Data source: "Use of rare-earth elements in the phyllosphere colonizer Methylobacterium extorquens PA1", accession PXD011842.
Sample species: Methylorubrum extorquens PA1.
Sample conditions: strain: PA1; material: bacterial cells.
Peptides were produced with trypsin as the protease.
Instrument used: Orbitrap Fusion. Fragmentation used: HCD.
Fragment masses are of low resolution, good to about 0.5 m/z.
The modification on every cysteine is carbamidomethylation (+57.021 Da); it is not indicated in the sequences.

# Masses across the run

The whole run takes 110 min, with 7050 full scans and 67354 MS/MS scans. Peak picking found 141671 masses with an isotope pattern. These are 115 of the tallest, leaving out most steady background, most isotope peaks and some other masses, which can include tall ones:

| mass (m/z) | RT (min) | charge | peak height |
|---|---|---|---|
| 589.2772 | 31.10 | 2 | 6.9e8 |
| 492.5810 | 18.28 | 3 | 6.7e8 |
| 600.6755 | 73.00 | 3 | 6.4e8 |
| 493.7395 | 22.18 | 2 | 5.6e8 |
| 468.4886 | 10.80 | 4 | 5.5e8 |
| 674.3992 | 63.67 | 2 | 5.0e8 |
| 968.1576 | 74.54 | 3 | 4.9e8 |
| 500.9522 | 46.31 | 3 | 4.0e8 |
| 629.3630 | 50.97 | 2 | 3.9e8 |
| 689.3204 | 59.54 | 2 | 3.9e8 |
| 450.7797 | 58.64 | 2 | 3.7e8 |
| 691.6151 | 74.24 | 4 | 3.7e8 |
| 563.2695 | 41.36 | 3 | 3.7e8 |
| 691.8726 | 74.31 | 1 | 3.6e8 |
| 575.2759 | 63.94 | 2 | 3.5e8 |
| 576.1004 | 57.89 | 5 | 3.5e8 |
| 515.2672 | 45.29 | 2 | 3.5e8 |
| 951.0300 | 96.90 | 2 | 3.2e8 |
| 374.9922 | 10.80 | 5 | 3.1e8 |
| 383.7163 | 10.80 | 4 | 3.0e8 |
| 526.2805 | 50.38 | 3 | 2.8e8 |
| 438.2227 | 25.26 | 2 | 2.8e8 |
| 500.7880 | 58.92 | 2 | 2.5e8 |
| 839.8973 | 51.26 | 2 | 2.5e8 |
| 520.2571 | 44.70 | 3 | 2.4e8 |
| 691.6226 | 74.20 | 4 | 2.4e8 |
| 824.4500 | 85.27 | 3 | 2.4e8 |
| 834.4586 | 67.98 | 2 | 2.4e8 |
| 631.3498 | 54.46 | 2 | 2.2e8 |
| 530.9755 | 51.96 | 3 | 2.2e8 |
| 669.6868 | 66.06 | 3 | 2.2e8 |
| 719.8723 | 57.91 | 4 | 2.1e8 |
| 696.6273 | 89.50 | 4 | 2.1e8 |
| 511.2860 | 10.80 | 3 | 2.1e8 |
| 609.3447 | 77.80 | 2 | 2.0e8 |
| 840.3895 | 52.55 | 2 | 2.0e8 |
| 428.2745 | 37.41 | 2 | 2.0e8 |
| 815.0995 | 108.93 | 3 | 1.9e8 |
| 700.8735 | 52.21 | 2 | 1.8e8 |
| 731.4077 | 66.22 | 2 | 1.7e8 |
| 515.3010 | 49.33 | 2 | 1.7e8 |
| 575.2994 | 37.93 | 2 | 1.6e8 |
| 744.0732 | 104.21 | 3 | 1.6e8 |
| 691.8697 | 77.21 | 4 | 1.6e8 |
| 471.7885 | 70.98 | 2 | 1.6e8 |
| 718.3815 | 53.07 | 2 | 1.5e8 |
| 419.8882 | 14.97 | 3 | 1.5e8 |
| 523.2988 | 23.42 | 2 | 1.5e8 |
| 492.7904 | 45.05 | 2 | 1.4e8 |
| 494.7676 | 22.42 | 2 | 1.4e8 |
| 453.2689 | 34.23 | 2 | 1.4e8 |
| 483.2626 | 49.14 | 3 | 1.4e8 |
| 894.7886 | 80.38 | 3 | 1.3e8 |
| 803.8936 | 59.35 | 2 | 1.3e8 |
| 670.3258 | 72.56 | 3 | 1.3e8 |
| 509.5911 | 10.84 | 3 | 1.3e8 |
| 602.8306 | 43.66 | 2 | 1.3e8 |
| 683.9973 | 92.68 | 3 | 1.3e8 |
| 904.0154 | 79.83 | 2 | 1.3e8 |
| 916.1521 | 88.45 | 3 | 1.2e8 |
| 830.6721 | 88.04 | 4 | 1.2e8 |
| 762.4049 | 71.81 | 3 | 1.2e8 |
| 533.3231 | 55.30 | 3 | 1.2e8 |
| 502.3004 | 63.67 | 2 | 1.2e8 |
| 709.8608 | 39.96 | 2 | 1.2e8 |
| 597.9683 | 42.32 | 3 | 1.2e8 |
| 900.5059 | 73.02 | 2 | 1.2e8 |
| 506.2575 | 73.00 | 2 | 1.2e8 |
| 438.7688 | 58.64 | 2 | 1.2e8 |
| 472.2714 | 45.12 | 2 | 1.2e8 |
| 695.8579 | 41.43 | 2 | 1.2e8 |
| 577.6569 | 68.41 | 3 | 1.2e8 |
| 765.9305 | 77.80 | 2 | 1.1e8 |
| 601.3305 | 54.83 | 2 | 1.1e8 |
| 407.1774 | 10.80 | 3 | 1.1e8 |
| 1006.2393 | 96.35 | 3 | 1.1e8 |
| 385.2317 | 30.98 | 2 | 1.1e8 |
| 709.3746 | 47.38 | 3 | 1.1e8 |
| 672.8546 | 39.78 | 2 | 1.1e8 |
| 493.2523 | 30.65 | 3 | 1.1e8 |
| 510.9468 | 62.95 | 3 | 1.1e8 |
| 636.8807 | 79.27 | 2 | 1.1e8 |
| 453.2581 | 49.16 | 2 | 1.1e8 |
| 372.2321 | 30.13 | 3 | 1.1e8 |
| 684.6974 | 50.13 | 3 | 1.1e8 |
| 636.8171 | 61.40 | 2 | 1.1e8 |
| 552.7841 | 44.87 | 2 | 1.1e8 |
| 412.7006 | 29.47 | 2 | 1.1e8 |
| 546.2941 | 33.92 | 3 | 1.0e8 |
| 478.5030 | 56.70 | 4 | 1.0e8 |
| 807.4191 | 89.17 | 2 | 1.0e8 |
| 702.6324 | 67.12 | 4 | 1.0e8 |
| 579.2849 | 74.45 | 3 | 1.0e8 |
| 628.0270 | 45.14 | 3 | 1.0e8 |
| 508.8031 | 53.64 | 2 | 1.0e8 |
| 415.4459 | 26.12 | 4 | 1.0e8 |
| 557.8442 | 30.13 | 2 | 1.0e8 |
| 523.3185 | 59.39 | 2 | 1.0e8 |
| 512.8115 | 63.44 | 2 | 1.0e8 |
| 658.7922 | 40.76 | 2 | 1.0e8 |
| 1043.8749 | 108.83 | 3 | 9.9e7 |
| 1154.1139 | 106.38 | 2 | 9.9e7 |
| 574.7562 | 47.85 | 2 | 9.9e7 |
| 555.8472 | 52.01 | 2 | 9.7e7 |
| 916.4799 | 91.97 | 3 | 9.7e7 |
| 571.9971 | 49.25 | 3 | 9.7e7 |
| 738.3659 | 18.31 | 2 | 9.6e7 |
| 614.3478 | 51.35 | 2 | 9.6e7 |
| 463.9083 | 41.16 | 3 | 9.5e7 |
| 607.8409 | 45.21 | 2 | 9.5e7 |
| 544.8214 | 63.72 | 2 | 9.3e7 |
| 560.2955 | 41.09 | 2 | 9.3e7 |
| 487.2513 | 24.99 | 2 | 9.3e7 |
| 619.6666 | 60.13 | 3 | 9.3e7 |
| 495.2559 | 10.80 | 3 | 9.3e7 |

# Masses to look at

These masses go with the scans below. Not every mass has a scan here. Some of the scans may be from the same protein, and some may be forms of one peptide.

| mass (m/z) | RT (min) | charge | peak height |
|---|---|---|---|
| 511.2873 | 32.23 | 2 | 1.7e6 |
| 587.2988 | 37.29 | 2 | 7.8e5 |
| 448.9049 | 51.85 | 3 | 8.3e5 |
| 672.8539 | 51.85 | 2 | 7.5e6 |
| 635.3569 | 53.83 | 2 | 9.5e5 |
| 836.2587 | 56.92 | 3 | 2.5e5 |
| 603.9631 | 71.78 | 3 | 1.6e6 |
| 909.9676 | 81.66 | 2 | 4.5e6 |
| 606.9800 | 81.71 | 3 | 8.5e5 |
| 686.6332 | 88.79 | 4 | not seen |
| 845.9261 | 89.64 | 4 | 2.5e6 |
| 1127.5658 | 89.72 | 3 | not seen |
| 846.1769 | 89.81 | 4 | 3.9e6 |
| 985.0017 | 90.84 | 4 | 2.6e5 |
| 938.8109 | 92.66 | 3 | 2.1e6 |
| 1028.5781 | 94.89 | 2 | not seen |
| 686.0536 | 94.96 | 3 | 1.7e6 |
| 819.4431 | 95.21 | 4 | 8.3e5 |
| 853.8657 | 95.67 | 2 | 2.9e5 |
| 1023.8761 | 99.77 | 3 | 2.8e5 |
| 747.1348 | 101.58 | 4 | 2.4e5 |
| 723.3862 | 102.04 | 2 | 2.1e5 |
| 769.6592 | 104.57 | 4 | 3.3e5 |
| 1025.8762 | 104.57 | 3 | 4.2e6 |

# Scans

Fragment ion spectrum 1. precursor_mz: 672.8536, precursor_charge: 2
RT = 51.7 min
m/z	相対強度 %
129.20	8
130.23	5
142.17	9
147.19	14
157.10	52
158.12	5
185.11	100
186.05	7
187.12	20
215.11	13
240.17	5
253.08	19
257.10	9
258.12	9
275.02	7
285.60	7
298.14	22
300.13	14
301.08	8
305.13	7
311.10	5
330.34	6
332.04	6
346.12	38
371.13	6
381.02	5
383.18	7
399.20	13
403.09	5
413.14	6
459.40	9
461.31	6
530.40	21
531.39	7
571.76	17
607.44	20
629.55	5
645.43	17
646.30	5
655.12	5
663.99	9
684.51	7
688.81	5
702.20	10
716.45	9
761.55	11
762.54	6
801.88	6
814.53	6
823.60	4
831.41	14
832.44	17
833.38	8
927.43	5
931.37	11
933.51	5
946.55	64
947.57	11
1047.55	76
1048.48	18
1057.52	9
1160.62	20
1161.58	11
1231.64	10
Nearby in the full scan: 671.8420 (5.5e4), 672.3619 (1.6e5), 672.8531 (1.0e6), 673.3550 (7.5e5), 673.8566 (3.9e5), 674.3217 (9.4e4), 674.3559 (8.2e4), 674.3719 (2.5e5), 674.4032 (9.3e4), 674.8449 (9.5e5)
Peak assignments: y1 = 147.19 | y3 = 346.12 | y4 = 459.40 | y5 = 530.40 | y6 = 645.43 | y7 = 716.45 | y8 = 831.41 | y9 = 946.55 | y10 = 1047.55 | y11 = 1160.62 | y12 = 1231.64 | b2 = 185.11 | b3 = 298.14 | b4 = 399.20 | b6 = 629.55 | y1-18 = 129.20 | y2-18 = 257.10 | y8-17 = 814.53 | y12-18^2 = 607.44 | a2 = 157.10 | precursor-18^2 = 663.99 | y5+i = 531.39 | y6+i = 646.30 | y9+i = 947.57 | y10+i = 1048.48 | y11+i = 1161.58
What it could be:
1. IALTDDADAIAQK (prob. 99%)

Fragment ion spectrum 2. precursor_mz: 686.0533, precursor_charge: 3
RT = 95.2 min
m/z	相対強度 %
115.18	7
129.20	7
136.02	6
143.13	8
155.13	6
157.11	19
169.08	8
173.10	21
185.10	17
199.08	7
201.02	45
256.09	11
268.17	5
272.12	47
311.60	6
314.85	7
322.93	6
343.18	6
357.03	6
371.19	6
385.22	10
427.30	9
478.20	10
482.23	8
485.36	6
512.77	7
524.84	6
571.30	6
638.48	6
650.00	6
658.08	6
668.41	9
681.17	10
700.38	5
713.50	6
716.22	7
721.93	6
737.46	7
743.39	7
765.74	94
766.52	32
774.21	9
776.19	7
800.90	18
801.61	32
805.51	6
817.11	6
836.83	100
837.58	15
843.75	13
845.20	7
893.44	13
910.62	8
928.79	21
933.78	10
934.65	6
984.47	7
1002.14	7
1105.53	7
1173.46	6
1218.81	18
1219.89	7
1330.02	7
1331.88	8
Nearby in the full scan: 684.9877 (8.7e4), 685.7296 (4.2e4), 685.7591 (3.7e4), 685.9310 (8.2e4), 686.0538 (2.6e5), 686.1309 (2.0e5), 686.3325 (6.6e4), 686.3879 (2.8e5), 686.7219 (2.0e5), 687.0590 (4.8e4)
Peak assignments: y4 = 478.20 | y7 = 805.51 | y8 = 933.78 | y11 = 1218.81 | y12 = 1331.88 | y14^2 = 765.74 | y15^2 = 800.90 | y16^2 = 836.83 | y17^2 = 893.44 | y18^2 = 928.79 | b2 = 201.02 | b3 = 272.12 | b4 = 385.22 | b11^2 = 512.77 | y1-18 = 157.11 | y2-18 = 256.09 | b12-18 = 1105.53 | a2 = 173.10 | y8+i = 934.65 | y11+i = 1219.89
What it could be:
1. AEAIAAPTLDAVKDIVGFVR (prob. 99%)

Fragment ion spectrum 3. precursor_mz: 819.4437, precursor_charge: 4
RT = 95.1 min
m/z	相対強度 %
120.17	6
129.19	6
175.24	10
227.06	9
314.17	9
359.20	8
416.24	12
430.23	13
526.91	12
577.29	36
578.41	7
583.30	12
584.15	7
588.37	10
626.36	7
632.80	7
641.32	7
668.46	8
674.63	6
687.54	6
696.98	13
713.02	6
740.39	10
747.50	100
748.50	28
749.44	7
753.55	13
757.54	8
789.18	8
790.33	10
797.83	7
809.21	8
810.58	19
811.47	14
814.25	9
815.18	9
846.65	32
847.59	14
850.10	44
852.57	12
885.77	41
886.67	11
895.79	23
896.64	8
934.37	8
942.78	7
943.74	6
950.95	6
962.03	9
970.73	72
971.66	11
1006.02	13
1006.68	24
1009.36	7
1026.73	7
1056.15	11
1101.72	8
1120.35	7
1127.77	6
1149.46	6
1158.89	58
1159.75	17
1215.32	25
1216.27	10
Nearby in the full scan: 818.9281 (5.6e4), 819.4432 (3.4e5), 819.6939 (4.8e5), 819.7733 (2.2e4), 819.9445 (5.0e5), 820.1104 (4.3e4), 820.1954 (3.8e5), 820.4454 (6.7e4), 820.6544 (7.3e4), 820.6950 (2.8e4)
Peak assignments: y1 = 175.24 | y3 = 359.20 | y4 = 430.23 | y5 = 577.29 | y7 = 747.50 | y8 = 846.65 | y16^2 = 850.10 | y17^2 = 885.77 | y19^2 = 970.73 | y20^2 = 1006.02 | y22^2 = 1120.35 | b4 = 416.24 | b8 = 852.57 | b11^2 = 583.30 | b12^2 = 632.80 | b13^2 = 668.46 | b14^2 = 696.98 | b15^2 = 753.55 | b16^2 = 789.18 | b18^2 = 895.79 | b22^2 = 1101.72 | b23^2 = 1158.89 | b24^2 = 1215.32 | b24^3 = 810.58 | precursor-18^4 = 815.18 | F immonium = 120.17 | y5+i = 578.41 | y7+i = 748.50 | y8+i = 847.59
What it could be:
1. AKTDPEPLPSEVAGLAGRPEADNLVGIFAALR (prob. 99%)

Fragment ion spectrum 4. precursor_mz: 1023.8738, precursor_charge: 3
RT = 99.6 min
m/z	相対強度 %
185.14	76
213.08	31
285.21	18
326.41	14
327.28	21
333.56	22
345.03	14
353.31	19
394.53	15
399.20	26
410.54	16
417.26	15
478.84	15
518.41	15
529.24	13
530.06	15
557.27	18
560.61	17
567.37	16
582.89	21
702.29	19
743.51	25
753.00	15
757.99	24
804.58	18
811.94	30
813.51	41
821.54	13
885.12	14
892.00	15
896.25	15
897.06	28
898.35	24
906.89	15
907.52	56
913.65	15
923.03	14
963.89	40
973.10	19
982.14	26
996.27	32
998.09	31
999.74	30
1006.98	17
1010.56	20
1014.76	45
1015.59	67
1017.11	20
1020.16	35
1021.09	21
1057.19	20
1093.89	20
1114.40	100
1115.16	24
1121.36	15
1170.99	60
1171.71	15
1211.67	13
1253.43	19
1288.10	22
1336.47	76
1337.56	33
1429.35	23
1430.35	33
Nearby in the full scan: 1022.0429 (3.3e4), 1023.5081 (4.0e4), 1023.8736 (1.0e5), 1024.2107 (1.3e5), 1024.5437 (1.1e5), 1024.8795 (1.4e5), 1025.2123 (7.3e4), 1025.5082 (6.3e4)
Peak assignments: y7 = 743.51 | y19^2 = 906.89 | y20^2 = 963.89 | y23^2 = 1114.40 | y24^2 = 1170.99 | y26^2 = 1288.10 | y27^2 = 1336.47 | y29^2 = 1429.35 | b2 = 213.08 | b4 = 399.20 | b6 = 567.37 | b18-18^2 = 892.00 | a2 = 185.14 | a7 = 702.29
What it could be:
1. LVADPAYIDSVLGDGASRAEAIAAPTLDAVK (prob. 75%)
2. something unlisted (prob. 25%)

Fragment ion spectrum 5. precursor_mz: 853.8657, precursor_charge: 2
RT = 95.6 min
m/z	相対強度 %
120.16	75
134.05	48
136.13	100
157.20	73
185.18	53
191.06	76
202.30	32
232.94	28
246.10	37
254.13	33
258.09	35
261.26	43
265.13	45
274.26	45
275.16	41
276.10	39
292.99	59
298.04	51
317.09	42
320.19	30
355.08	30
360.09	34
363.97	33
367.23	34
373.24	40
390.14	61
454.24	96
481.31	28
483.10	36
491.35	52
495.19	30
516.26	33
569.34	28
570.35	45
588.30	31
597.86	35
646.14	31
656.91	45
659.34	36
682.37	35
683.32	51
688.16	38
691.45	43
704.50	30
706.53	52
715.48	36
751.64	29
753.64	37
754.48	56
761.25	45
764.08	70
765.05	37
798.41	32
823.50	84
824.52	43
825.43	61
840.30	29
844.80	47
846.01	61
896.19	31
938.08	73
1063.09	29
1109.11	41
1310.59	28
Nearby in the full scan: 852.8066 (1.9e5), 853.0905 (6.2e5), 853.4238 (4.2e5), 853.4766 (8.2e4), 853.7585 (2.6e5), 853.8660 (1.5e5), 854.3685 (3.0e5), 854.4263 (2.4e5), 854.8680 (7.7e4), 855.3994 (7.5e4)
Peak assignments: y1 = 134.05 | y2 = 191.06 | y3 = 320.19 | y4 = 483.10 | y6 = 683.32 | b2 = 261.26 | b3 = 390.14 | b4 = 491.35 | b5 = 588.30 | b6 = 751.64 | b5-18 = 570.35 | a2 = 232.94 | precursor-18^2 = 844.80 | F immonium = 120.16 | Y immonium = 136.13
What it could be:
1. IFETPYSWAEYEGD (prob. 99%)

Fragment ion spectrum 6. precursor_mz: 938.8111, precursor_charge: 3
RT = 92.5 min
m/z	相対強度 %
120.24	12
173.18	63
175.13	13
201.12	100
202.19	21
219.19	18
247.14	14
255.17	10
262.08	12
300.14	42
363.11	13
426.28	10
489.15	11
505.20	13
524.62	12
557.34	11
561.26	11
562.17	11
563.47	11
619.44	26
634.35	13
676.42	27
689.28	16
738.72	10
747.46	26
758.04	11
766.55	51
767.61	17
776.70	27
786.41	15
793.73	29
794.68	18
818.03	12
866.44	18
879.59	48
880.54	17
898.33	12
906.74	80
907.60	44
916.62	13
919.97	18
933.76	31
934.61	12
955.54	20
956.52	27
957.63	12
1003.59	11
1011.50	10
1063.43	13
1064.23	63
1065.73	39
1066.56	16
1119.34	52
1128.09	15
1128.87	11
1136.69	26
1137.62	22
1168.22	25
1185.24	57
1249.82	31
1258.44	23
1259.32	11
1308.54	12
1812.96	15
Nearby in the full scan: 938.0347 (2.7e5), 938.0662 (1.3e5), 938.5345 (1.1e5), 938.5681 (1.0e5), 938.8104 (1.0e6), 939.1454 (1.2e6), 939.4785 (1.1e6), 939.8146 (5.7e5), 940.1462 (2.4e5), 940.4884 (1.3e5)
Peak assignments: y1 = 175.13 | y4 = 505.20 | y5 = 619.44 | y6 = 766.55 | y7 = 879.59 | y8 = 1065.73 | y9 = 1136.69 | y10 = 1249.82 | y15^2 = 906.74 | y21^2 = 1258.44 | b2 = 201.12 | b3 = 300.14 | b5 = 561.26 | b7 = 776.70 | b9 = 1003.59 | a2 = 173.18 | F immonium = 120.24 | y6+i = 767.61 | y7+i = 880.54 | y8+i = 1066.56 | y9+i = 1137.62
What it could be:
1. SIVFNQSQVPQHAELAWIFNCVAR (prob. 99%)

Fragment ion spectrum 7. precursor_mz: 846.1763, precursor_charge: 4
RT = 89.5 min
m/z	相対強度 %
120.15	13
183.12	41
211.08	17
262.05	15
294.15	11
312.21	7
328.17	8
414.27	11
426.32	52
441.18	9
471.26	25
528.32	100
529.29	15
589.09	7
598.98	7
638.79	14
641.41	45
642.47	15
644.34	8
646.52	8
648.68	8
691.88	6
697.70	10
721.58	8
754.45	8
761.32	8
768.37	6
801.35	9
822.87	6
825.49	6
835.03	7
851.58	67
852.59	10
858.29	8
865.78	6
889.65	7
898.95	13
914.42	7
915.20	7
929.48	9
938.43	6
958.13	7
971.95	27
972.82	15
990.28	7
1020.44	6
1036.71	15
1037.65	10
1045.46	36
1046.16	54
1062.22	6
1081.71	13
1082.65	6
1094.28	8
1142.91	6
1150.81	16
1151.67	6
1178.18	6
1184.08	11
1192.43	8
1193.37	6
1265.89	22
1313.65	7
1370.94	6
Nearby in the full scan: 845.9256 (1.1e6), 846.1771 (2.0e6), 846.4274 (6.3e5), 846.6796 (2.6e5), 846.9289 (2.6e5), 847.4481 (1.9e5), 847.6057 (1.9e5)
Peak assignments: y4 = 414.27 | y5 = 471.26 | y6 = 528.32 | y7 = 641.41 | y8 = 754.45 | y9 = 851.58 | y9^2 = 426.32 | y11 = 1081.71 | y13^2 = 646.52 | b2 = 262.05 | b12^2 = 644.34 | b18^2 = 971.95 | b19^2 = 1045.46 | b19^3 = 697.70 | b20^2 = 1094.28 | b21^2 = 1150.81 | b22^3 = 801.35 | b23^2 = 1265.89 | b25^2 = 1370.94 | b17-18^2 = 889.65 | b19-18^2 = 1036.71 | a9 = 938.43 | F immonium = 120.15 | y6+i = 529.29 | y7+i = 642.47 | y9+i = 852.59 | y11+i = 1082.65
What it could be:
1. FNNDFAGSILAHGHGEQFFPITEPLIGGPAAR picked at isotope +1 (prob. 80%)
2. FNN(+0.98)DFAGSILAHGHGEQFFPITEPLIGGPAAR (prob. 5%)

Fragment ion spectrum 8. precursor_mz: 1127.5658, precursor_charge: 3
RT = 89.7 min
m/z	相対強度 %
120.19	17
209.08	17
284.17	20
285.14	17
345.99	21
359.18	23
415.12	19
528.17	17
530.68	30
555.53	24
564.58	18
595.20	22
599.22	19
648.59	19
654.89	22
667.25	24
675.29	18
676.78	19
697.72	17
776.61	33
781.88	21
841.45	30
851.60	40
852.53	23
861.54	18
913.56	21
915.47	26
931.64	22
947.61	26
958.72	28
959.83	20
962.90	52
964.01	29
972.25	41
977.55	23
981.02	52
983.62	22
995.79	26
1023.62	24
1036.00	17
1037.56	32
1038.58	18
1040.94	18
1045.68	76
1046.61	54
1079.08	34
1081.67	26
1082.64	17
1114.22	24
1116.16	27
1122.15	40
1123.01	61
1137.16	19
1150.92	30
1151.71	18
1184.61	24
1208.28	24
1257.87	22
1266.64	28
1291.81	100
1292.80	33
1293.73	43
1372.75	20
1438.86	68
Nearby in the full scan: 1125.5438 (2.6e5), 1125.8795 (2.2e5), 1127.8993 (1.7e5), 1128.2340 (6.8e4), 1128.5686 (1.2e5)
Peak assignments: y6 = 528.17 | y9 = 851.60 | y11 = 1081.67 | y13 = 1291.81 | y14 = 1438.86 | y21^2 = 1116.16 | y23^2 = 1208.28 | y27^3 = 915.47 | y30^3 = 1040.94 | b18^2 = 972.25 | b18^3 = 648.59 | b19^2 = 1045.68 | b19^3 = 697.72 | b21^2 = 1150.92 | b3-17 = 359.18 | F immonium = 120.19 | y9+i = 852.53 | y11+i = 1082.64 | y13+i = 1292.80
What it could be:
1. FNNDFAGSILAHGHGEQFFPITEPLIGGPAAR (prob. 90%)

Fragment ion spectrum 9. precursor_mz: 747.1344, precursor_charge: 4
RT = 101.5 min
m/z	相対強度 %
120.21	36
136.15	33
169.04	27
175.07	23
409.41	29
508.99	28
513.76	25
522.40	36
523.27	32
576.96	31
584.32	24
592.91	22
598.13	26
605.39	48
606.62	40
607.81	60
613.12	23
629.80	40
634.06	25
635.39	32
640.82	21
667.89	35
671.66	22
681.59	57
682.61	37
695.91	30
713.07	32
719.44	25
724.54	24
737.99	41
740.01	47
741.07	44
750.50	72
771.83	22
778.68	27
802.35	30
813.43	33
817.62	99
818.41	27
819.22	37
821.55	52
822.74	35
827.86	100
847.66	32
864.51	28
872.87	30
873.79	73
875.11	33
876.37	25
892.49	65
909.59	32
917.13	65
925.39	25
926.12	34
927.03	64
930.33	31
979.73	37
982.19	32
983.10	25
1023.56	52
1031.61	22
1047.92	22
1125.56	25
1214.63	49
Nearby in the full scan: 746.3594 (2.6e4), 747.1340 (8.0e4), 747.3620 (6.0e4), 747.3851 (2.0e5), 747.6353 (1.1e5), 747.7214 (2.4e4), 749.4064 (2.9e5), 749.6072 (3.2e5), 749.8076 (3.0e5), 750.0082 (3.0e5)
Peak assignments: y1 = 175.07 | y3 = 409.41 | y4 = 522.40 | y5 = 635.39 | y6 = 750.50 | y7 = 821.55 | y8 = 892.49 | y9 = 1023.56 | b15^2 = 827.86 | b16^2 = 876.37 | b16^3 = 584.32 | b17^2 = 925.39 | b18^2 = 982.19 | b19^2 = 1047.92 | Y immonium = 136.15 | y7+i = 822.74
What it could be:
1. AGKDRENASIGLYDYPVLMAADILAYR (prob. 99%)

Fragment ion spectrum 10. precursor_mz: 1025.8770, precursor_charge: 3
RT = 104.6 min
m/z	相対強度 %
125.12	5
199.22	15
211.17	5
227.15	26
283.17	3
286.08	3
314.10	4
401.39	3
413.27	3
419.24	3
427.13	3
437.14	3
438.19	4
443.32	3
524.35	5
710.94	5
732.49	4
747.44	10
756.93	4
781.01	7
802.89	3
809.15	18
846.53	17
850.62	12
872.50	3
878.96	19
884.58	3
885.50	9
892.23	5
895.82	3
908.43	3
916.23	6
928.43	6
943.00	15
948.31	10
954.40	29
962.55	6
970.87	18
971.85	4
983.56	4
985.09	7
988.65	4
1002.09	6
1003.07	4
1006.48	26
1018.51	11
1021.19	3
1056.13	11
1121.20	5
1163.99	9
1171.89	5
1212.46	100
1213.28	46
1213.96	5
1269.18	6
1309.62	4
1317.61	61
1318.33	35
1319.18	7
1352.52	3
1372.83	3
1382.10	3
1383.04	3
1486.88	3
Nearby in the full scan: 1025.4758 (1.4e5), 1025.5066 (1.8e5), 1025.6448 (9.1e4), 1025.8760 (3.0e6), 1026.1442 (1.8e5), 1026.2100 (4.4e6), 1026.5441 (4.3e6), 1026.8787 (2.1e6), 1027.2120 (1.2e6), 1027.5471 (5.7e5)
Against scan 3, this peptide measures about 199.14 Da lighter. The peaks in common include scan 3's y7, y8, y17^2, y19^2 and y20^2. Shifted by that mass, divided by the ion's charge: scan 3's b22^2 to 1002.09 (b20^2 here).
Peak assignments: y7 = 747.44 | y8 = 846.53 | y17^2 = 885.50 | y19^2 = 970.87 | y20^2 = 1006.48 | y23^2 = 1163.99 | y24^2 = 1212.46 | y26^2 = 1317.61 | y26^3 = 878.96 | b3 = 314.10 | b4 = 443.32 | b20^2 = 1002.09 | y4-17 = 413.27 | y27-18^2 = 1372.83 | b2-18 = 199.22 | b7-18 = 732.49 | a3 = 286.08
What it could be:
1. TDPEPLPSEVAGLAGRPEADNLVGIFAALR (prob. 90%)

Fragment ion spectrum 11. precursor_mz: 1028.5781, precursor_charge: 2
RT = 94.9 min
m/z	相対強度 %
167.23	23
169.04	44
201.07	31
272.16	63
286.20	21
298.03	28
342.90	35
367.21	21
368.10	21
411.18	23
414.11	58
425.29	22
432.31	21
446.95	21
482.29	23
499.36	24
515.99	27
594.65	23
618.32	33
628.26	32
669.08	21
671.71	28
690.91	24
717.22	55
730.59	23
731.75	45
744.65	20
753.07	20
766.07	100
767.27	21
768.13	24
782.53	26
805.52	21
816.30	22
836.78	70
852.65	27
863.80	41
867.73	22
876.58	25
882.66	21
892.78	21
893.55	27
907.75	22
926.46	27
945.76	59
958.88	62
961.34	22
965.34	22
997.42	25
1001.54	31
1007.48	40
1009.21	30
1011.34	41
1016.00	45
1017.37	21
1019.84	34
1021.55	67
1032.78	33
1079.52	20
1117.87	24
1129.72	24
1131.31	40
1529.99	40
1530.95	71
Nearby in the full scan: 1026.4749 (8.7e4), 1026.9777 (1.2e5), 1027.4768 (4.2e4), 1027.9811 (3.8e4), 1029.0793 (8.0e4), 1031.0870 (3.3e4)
The same neutral mass as scan 2, in a different charge state and at about the same time. The peaks in common include that scan's b2, b3, y7 and y16^2.
Peak assignments: y7 = 805.52 | y9 = 1032.78 | y13^2 = 717.22 | y14 = 1529.99 | y16^2 = 836.78 | b2 = 201.07 | b3 = 272.16 | b4-18 = 367.21 | a6 = 499.36 | precursor-18^2 = 1019.84
What it could be:
1. AEAIAAPTLDAVKDIVGFVR (prob. 90%)

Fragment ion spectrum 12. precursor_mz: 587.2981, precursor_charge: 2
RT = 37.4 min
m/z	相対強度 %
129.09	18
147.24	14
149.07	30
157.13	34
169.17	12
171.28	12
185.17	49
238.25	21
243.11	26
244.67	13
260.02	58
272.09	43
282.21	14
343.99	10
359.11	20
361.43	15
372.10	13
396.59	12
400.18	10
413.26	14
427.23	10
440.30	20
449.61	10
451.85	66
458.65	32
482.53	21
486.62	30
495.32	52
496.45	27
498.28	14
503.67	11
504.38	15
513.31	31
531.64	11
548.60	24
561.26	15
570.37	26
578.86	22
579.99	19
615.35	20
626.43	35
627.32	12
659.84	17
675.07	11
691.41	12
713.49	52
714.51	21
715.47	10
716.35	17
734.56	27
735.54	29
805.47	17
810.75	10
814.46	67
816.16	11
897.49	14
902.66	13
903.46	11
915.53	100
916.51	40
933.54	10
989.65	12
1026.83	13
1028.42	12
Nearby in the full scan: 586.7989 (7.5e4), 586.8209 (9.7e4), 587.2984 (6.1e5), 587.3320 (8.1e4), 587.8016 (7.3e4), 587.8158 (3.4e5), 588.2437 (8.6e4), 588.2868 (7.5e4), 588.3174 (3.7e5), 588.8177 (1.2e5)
Peak assignments: y1 = 147.24 | y6 = 734.56 | y7 = 805.47 | y8 = 902.66 | y8^2 = 451.85 | y9 = 989.65 | y9^2 = 495.32 | b2 = 185.17 | b3 = 272.09 | b5 = 440.30 | b6 = 626.43 | y1-18 = 129.09 | a2 = 157.13 | b6+i = 627.32
What it could be:
1. LASPAWNETGK (prob. 99%)

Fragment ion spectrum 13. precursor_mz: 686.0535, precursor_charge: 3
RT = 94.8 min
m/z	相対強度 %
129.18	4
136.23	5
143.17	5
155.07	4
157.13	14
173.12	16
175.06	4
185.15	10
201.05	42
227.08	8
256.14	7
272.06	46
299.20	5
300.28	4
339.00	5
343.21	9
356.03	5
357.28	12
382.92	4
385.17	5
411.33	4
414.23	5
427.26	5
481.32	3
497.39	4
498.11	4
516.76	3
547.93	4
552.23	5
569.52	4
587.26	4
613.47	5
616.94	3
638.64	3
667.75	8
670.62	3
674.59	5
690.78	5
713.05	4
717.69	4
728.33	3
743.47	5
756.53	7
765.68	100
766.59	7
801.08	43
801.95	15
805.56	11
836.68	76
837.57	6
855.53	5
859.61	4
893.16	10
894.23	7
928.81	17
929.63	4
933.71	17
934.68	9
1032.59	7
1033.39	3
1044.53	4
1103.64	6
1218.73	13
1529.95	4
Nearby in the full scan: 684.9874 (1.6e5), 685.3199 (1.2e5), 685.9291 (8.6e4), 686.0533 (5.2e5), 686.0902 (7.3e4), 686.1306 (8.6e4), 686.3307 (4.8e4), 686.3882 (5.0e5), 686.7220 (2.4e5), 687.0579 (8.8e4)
The same precursor as scan 2 and at about the same time. The peaks in common include that scan's y7, y8, y11, y14^2, y15^2, y16^2, y17^2 and y18^2.
Peak assignments: y1 = 175.06 | y7 = 805.56 | y8 = 933.71 | y9 = 1032.59 | y9^2 = 516.76 | y10 = 1103.64 | y11 = 1218.73 | y14 = 1529.95 | y14^2 = 765.68 | y15^2 = 801.08 | y16^2 = 836.68 | y17^2 = 893.16 | y18^2 = 928.81 | b2 = 201.05 | b3 = 272.06 | b4 = 385.17 | y1-18 = 157.13 | y2-18 = 256.14 | y14-18^2 = 756.53 | a2 = 173.12 | a4 = 357.28 | y8+i = 934.68
What it could be:
1. AEAIAAPTLDAVKDIVGFVR (prob. 99%)

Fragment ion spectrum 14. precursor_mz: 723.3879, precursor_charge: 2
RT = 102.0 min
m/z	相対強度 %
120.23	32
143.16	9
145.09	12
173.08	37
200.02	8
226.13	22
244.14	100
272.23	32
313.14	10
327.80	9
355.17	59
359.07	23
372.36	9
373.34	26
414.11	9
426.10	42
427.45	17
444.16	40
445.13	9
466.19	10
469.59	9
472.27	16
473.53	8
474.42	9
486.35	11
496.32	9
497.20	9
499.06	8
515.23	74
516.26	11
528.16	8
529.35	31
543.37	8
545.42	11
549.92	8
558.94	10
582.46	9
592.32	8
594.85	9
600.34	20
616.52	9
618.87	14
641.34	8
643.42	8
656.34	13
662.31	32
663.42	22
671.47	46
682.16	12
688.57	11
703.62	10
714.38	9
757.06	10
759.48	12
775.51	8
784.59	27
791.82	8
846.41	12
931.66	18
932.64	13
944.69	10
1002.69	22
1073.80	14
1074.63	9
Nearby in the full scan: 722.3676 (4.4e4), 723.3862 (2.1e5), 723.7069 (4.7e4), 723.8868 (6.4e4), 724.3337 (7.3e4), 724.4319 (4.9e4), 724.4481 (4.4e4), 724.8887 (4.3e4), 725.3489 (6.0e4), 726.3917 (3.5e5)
Peak assignments: y3 = 359.07 | y4 = 472.27 | y5 = 529.35 | y6 = 600.34 | y7 = 671.47 | y8 = 784.59 | y9 = 931.66 | y10 = 1002.69 | y11 = 1073.80 | b1 = 173.08 | b2 = 272.23 | b3 = 373.34 | b4 = 444.16 | b5 = 515.23 | b6 = 662.31 | b7 = 775.51 | b8 = 846.41 | y2-18 = 226.13 | y6-18 = 582.46 | y11-18^2 = 528.16 | b3-18 = 355.17 | b4-18 = 426.10 | b5-18 = 497.20 | a1 = 145.09 | y2 or a2 = 244.14 | precursor-18^2 = 714.38 | F immonium = 120.23 | b4+i = 445.13 | b5+i = 516.26 | y9+i = 932.64 | y11+i = 1074.63
What it could be:
1. (+43.01)-EVTAAFLAAGIDPK (prob. 90%)

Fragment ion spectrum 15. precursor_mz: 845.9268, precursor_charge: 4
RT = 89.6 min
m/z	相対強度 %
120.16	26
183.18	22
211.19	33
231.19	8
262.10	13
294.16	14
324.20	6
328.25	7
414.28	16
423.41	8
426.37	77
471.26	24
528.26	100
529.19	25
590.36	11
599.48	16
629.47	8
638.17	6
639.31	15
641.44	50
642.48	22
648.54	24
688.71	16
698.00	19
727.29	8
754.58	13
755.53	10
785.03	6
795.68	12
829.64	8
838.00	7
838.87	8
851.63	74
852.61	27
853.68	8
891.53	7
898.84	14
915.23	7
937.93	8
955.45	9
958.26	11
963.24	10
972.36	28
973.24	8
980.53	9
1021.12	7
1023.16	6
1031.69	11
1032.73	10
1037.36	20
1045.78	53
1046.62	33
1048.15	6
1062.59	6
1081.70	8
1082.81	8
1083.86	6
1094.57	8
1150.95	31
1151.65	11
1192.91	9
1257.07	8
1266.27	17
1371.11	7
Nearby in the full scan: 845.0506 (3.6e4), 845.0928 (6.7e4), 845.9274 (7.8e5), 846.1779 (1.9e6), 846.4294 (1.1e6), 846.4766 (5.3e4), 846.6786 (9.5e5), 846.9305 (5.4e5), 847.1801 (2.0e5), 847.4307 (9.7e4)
The same neutral mass as scan 8, in a different charge state and at about the same time. The peaks in common include scan 8's b18^2, b18^3, b19^2, b21^2, y6, y9, y11 and y27^3.
Peak assignments: y4 = 414.28 | y5 = 471.26 | y6 = 528.26 | y7 = 641.44 | y8 = 754.58 | y9 = 851.63 | y9^2 = 426.37 | y10 = 980.53 | y11 = 1081.70 | y22^2 = 1151.65 | y26^3 = 891.53 | y27^3 = 915.23 | b2 = 262.10 | b5 = 638.17 | b17^2 = 898.84 | b17^3 = 599.48 | b18^2 = 972.36 | b18^3 = 648.54 | b19^2 = 1045.78 | b21^2 = 1150.95 | b10-17 = 1062.59 | b18-18^2 = 963.24 | F immonium = 120.16 | y6+i = 529.19 | y7+i = 642.48 | y9+i = 852.61
What it could be:
1. FNNDFAGSILAHGHGEQFFPITEPLIGGPAAR (prob. 99%)

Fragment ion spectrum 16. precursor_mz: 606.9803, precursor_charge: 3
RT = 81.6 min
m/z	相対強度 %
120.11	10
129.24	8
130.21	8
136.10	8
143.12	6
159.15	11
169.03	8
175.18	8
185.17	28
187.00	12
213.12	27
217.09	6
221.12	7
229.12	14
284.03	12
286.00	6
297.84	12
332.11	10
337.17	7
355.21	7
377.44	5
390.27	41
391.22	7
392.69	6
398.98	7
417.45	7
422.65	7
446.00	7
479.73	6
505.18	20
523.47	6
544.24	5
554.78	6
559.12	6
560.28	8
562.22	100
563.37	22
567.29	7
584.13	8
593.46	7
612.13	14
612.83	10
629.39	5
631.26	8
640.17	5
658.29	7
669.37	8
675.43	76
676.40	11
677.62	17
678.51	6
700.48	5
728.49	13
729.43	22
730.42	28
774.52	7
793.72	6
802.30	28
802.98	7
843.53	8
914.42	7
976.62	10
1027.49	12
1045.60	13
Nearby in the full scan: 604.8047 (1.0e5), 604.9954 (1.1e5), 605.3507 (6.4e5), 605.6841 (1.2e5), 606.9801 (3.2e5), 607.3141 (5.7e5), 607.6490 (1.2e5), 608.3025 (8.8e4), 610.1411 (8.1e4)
Peak assignments: y1 = 175.18 | y4 = 390.27 | y5 = 505.18 | y6 = 562.22 | y7 = 675.43 | y8 = 774.52 | y10 = 976.62 | b2 = 213.12 | b6 = 567.29 | b7 = 730.42 | b8 = 843.53 | b10 = 1045.60 | b10^2 = 523.47 | b12^2 = 629.39 | y6-18 = 544.24 | b10-18 = 1027.49 | a2 = 185.17 | Y immonium = 136.10 | y4+i = 391.22 | y6+i = 563.37 | y7+i = 676.40
What it could be:
1. LVADPAYIDSVLGDGASR (prob. 99%)

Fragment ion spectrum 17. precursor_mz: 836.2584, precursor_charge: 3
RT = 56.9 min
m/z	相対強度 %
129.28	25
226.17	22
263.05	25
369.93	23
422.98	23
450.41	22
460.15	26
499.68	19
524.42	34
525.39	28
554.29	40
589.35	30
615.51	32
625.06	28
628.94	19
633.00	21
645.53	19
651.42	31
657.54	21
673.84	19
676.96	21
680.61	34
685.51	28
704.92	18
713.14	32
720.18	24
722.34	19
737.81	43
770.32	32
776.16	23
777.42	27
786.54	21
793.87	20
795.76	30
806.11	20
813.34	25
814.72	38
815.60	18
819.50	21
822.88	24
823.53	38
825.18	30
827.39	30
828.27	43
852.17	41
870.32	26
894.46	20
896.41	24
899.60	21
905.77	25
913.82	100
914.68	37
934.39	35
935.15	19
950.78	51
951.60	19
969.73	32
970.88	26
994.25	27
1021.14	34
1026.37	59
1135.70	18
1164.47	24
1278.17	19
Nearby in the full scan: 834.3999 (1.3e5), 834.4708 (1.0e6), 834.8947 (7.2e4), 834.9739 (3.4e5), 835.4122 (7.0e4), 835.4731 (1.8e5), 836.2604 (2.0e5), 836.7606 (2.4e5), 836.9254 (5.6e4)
Peak assignments: none made
What it could be: no reliable match

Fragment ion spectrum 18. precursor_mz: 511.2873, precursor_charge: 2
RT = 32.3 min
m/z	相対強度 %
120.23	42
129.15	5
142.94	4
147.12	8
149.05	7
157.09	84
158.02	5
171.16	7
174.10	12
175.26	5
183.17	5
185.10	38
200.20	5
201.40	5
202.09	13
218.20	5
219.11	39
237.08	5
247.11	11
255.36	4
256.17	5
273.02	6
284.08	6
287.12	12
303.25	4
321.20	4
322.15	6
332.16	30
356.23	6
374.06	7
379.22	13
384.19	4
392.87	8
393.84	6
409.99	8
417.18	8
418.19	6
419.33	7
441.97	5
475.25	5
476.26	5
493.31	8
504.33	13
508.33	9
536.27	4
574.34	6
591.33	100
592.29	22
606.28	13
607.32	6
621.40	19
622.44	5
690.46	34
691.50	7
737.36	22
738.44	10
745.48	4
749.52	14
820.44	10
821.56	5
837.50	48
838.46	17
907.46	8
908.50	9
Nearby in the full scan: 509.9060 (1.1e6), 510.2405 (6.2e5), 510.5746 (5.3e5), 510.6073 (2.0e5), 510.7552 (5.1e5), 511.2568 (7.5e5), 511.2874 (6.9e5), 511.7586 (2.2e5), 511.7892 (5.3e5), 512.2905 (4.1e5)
Peak assignments: y1 = 147.12 | y2 = 218.20 | y5 = 417.18 | y6 = 504.33 | y7 = 591.33 | y8 = 690.46 | y9 = 837.50 | y9^2 = 419.33 | b2 = 185.10 | b3 = 332.16 | y1-18 = 129.15 | y2-18 = 200.20 | y7-17 = 574.34 | y9-17 = 820.44 | a2 = 157.09 | F immonium = 120.23 | y7+i = 592.29 | y8+i = 691.50 | y9-17+i = 821.56 | y9+i = 838.46
What it could be:
1. AIFVSSGAAAK (prob. 99%)

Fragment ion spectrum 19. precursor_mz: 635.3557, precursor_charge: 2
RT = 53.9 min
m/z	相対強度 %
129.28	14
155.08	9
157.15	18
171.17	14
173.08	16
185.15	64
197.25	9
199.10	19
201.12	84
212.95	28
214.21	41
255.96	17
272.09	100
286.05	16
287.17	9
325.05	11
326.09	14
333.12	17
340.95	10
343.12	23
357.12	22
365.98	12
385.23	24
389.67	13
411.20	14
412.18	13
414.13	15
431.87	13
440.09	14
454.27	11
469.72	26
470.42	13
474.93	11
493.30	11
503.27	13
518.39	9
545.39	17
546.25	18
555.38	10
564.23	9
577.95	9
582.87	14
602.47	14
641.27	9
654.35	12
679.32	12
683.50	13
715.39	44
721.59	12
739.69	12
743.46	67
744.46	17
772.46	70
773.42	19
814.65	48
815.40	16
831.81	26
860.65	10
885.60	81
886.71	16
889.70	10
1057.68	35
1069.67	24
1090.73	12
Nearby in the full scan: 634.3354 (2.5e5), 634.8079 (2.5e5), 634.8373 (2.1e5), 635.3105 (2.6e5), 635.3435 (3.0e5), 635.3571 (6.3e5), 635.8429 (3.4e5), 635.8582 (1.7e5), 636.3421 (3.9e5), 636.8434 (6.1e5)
Compared with scan 2, the neutral mass is about 786.44 Da lighter. Recurring here: that scan's b2, b3 and b4. Shifted by that mass: that scan's y12 to 545.39 (y5 here).
Peak assignments: y5 = 545.39 | y7 = 743.46 | y8 = 814.65 | y9 = 885.60 | y11 = 1069.67 | b2 = 201.12 | b3 = 272.09 | b4 = 385.23 | a2 = 173.08 | y7+i = 744.46 | y9+i = 886.71
What it could be:
1. AEAIAAPTLDAVK (prob. 99%)

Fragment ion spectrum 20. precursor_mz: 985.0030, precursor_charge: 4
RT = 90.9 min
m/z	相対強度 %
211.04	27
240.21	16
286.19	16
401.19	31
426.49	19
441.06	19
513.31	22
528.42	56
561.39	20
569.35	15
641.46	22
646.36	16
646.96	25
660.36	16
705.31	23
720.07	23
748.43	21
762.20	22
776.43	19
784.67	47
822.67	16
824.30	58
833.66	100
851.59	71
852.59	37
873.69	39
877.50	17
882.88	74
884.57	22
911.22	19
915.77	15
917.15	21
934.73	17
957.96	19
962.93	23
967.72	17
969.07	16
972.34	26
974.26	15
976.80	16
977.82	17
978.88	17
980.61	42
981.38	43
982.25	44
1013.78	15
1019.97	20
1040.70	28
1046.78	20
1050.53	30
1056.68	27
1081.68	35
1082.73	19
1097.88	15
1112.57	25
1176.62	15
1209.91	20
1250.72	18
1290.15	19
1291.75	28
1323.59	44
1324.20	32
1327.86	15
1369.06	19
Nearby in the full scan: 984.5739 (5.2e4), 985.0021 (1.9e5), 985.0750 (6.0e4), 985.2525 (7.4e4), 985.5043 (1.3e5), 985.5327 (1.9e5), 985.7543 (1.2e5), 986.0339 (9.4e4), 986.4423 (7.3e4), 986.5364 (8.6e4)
Peak assignments: y6 = 528.42 | y7 = 641.46 | y9 = 851.59 | y9^2 = 426.49 | y10 = 980.61 | y11 = 1081.68 | y13 = 1291.75 | y14^2 = 720.07 | y30^3 = 1040.70 | b22^3 = 784.67 | b24^2 = 1323.59 | b24^3 = 882.88 | y26-18^2 = 1327.86 | b23^3 or y9-18 = 833.66 | y9+i = 852.59 | y11+i = 1082.73
What it could be:
1. DIAQKFNNDFAGSILAHGHGEQFFPITEPLIGGPAAR picked at isotope +1 (prob. 75%)
2. DIAQKFNN(+0.98)DFAGSILAHGHGEQFFPITEPLIGGPAAR (prob. 5%)
3. DIAQKFN(+0.98)NDFAGSILAHGHGEQFFPITEPLIGGPAAR (prob. 5%)
4. something unlisted (prob. 15%)

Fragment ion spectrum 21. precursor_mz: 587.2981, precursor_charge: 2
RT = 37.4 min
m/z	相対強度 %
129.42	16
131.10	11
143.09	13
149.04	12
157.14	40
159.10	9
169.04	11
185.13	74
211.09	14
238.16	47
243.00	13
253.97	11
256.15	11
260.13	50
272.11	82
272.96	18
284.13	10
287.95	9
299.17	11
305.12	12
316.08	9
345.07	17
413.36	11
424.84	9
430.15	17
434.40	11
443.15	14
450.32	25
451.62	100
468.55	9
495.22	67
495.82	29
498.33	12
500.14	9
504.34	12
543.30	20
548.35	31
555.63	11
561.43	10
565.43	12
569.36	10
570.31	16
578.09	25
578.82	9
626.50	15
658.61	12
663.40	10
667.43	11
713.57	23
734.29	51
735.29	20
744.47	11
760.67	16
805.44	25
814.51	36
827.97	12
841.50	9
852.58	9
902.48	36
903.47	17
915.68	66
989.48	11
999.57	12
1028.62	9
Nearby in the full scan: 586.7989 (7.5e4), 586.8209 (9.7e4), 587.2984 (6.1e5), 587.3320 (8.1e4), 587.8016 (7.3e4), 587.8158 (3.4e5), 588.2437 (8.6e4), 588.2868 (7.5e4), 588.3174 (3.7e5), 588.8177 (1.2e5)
The same precursor as scan 12 and at about the same time. The peaks in common include scan 12's b3, b6, y6, y7, y8, y8^2, y9 and y9^2.
Peak assignments: y3 = 305.12 | y4 = 434.40 | y5 = 548.35 | y6 = 734.29 | y7 = 805.44 | y8 = 902.48 | y8^2 = 451.62 | y9 = 989.48 | y9^2 = 495.22 | b2 = 185.13 | b3 = 272.11 | b6 = 626.50 | a2 = 157.14 | W immonium = 159.10 | y6+i = 735.29 | y8+i = 903.47
What it could be:
1. LASPAWNETGK (prob. 99%)

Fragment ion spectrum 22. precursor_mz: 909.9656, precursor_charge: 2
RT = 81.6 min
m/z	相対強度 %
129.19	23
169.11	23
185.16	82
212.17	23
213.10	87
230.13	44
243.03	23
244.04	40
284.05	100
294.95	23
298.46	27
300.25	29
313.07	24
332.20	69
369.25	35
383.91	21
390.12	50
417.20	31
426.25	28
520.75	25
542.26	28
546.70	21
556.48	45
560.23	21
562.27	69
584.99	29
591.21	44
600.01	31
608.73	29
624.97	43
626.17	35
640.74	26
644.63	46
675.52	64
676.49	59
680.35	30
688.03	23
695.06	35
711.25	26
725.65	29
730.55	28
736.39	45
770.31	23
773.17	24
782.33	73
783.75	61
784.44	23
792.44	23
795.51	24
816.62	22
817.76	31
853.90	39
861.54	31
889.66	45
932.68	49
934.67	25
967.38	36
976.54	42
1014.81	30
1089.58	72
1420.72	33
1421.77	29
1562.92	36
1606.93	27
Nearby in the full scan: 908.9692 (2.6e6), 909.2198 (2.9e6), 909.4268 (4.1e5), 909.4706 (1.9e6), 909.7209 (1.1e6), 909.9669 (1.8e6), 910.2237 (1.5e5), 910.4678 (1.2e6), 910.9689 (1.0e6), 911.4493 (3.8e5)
The same neutral mass as scan 16, in a different charge state and at about the same time. The peaks in common include scan 16's b2, b7, y4, y6, y7 and y10.
Peak assignments: y4 = 390.12 | y6 = 562.27 | y7 = 675.52 | y9 = 861.54 | y10 = 976.54 | y11 = 1089.58 | y14 = 1420.72 | y14^2 = 711.25 | y16 = 1606.93 | y17^2 = 853.90 | b2 = 213.10 | b3 = 284.05 | b7 = 730.55 | a2 = 185.16 | y14+i = 1421.77
What it could be:
1. LVADPAYIDSVLGDGASR (prob. 99%)

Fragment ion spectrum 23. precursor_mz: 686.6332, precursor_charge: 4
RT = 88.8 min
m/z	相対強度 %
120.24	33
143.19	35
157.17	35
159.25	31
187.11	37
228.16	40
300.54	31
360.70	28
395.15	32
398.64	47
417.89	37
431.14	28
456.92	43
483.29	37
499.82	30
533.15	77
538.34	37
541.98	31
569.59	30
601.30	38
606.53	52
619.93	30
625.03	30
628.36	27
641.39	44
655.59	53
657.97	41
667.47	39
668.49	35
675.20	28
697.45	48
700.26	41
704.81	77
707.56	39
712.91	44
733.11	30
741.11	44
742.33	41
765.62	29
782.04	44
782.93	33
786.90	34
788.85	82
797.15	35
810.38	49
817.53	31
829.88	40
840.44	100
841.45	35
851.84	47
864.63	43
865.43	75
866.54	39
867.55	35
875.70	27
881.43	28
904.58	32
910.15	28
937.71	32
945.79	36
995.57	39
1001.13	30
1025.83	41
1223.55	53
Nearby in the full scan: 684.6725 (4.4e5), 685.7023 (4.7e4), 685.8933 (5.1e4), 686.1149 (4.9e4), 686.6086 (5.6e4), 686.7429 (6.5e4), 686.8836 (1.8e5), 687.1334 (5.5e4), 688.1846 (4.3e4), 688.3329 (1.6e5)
Peak assignments: y8 = 864.63 | y9 = 995.57 | y15^2 = 782.04 | y16^2 = 817.53 | b5 = 628.36 | b7 = 840.44 | b12^2 = 619.93 | b14^2 = 733.11 | W immonium = 159.25 | b7+i = 841.45
What it could be:
1. WGRLDIVVGNAGILGNLMPVSHVTPK (prob. 90%)

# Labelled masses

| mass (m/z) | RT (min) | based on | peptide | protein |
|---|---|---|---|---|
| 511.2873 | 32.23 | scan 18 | AIFVSSGAAAK | SDR family NAD(P)-dependent oxidoreductase (A0AAX3WQI0) |
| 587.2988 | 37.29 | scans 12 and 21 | LASPAWNETGK | SDR family NAD(P)-dependent oxidoreductase (A0AAX3WQI0) |
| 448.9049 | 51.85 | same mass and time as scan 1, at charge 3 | IALTDDADAIAQK | trpS |
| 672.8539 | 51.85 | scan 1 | IALTDDADAIAQK | trpS |
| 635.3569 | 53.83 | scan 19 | AEAIAAPTLDAVK | trpS |
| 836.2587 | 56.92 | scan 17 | unknown | - |
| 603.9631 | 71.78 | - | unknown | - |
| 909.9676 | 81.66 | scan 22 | LVADPAYIDSVLGDGASR | trpS |
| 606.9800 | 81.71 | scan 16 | LVADPAYIDSVLGDGASR | trpS |
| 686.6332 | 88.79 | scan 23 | WGRLDIVVGNAGILGNLMPVSHVTPK | a variant or close relative of SDR family NAD(P)-dependent oxidoreductase (A0AAX3WQI0) |
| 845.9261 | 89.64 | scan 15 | FNNDFAGSILAHGHGEQFFPITEPLIGGPAAR | trpS |
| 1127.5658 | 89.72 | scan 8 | FNNDFAGSILAHGHGEQFFPITEPLIGGPAAR | trpS |
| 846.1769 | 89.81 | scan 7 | FNNDFAGSILAHGHGEQFFPITEPLIGGPAAR picked at isotope +1 (modification uncertain) | trpS |
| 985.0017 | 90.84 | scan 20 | DIAQKFNNDFAGSILAHGHGEQFFPITEPLIGGPAAR picked at isotope +1 (modification uncertain) | trpS |
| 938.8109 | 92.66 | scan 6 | SIVFNQSQVPQHAELAWIFNCVAR | trpS |
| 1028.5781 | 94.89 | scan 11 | AEAIAAPTLDAVKDIVGFVR | trpS |
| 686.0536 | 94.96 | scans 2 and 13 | AEAIAAPTLDAVKDIVGFVR | trpS |
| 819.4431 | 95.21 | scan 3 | AKTDPEPLPSEVAGLAGRPEADNLVGIFAALR | trpS |
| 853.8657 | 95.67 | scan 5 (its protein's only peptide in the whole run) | IFETPYSWAEYEGD | queD (rests on one peptide) |
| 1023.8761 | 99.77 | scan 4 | LVADPAYIDSVLGDGASRAEAIAAPTLDAVK (uncertain) | trpS, if the peptide is right |
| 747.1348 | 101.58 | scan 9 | AGKDRENASIGLYDYPVLMAADILAYR | trpS |
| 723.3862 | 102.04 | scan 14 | (+43.01)-EVTAAFLAAGIDPK | trpS |
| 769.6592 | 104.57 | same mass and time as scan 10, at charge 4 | TDPEPLPSEVAGLAGRPEADNLVGIFAALR | trpS |
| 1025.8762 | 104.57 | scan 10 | TDPEPLPSEVAGLAGRPEADNLVGIFAALR | trpS |

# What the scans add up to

- Scans 1, 2, 3, 6, 7, 8, 9, 10, 11, 13, 14, 15, 16, 19, 20 and 22: 11 peptides of Tryptophan--tRNA ligase (trpS, B7KZ02, Methylorubrum extorquens). These scans cover residues 65-78, 80-103, 117-143, 162-198, 220-232, 236-267 and 308-345 of its 353 residues. Scan 4 may belong here too.
- Scans 12, 18, 21 and 23: 3 peptides of SDR family NAD(P)-dependent oxidoreductase (KEC54_22170, A0AAX3WQI0, Methylorubrum extorquens) or of its close relatives.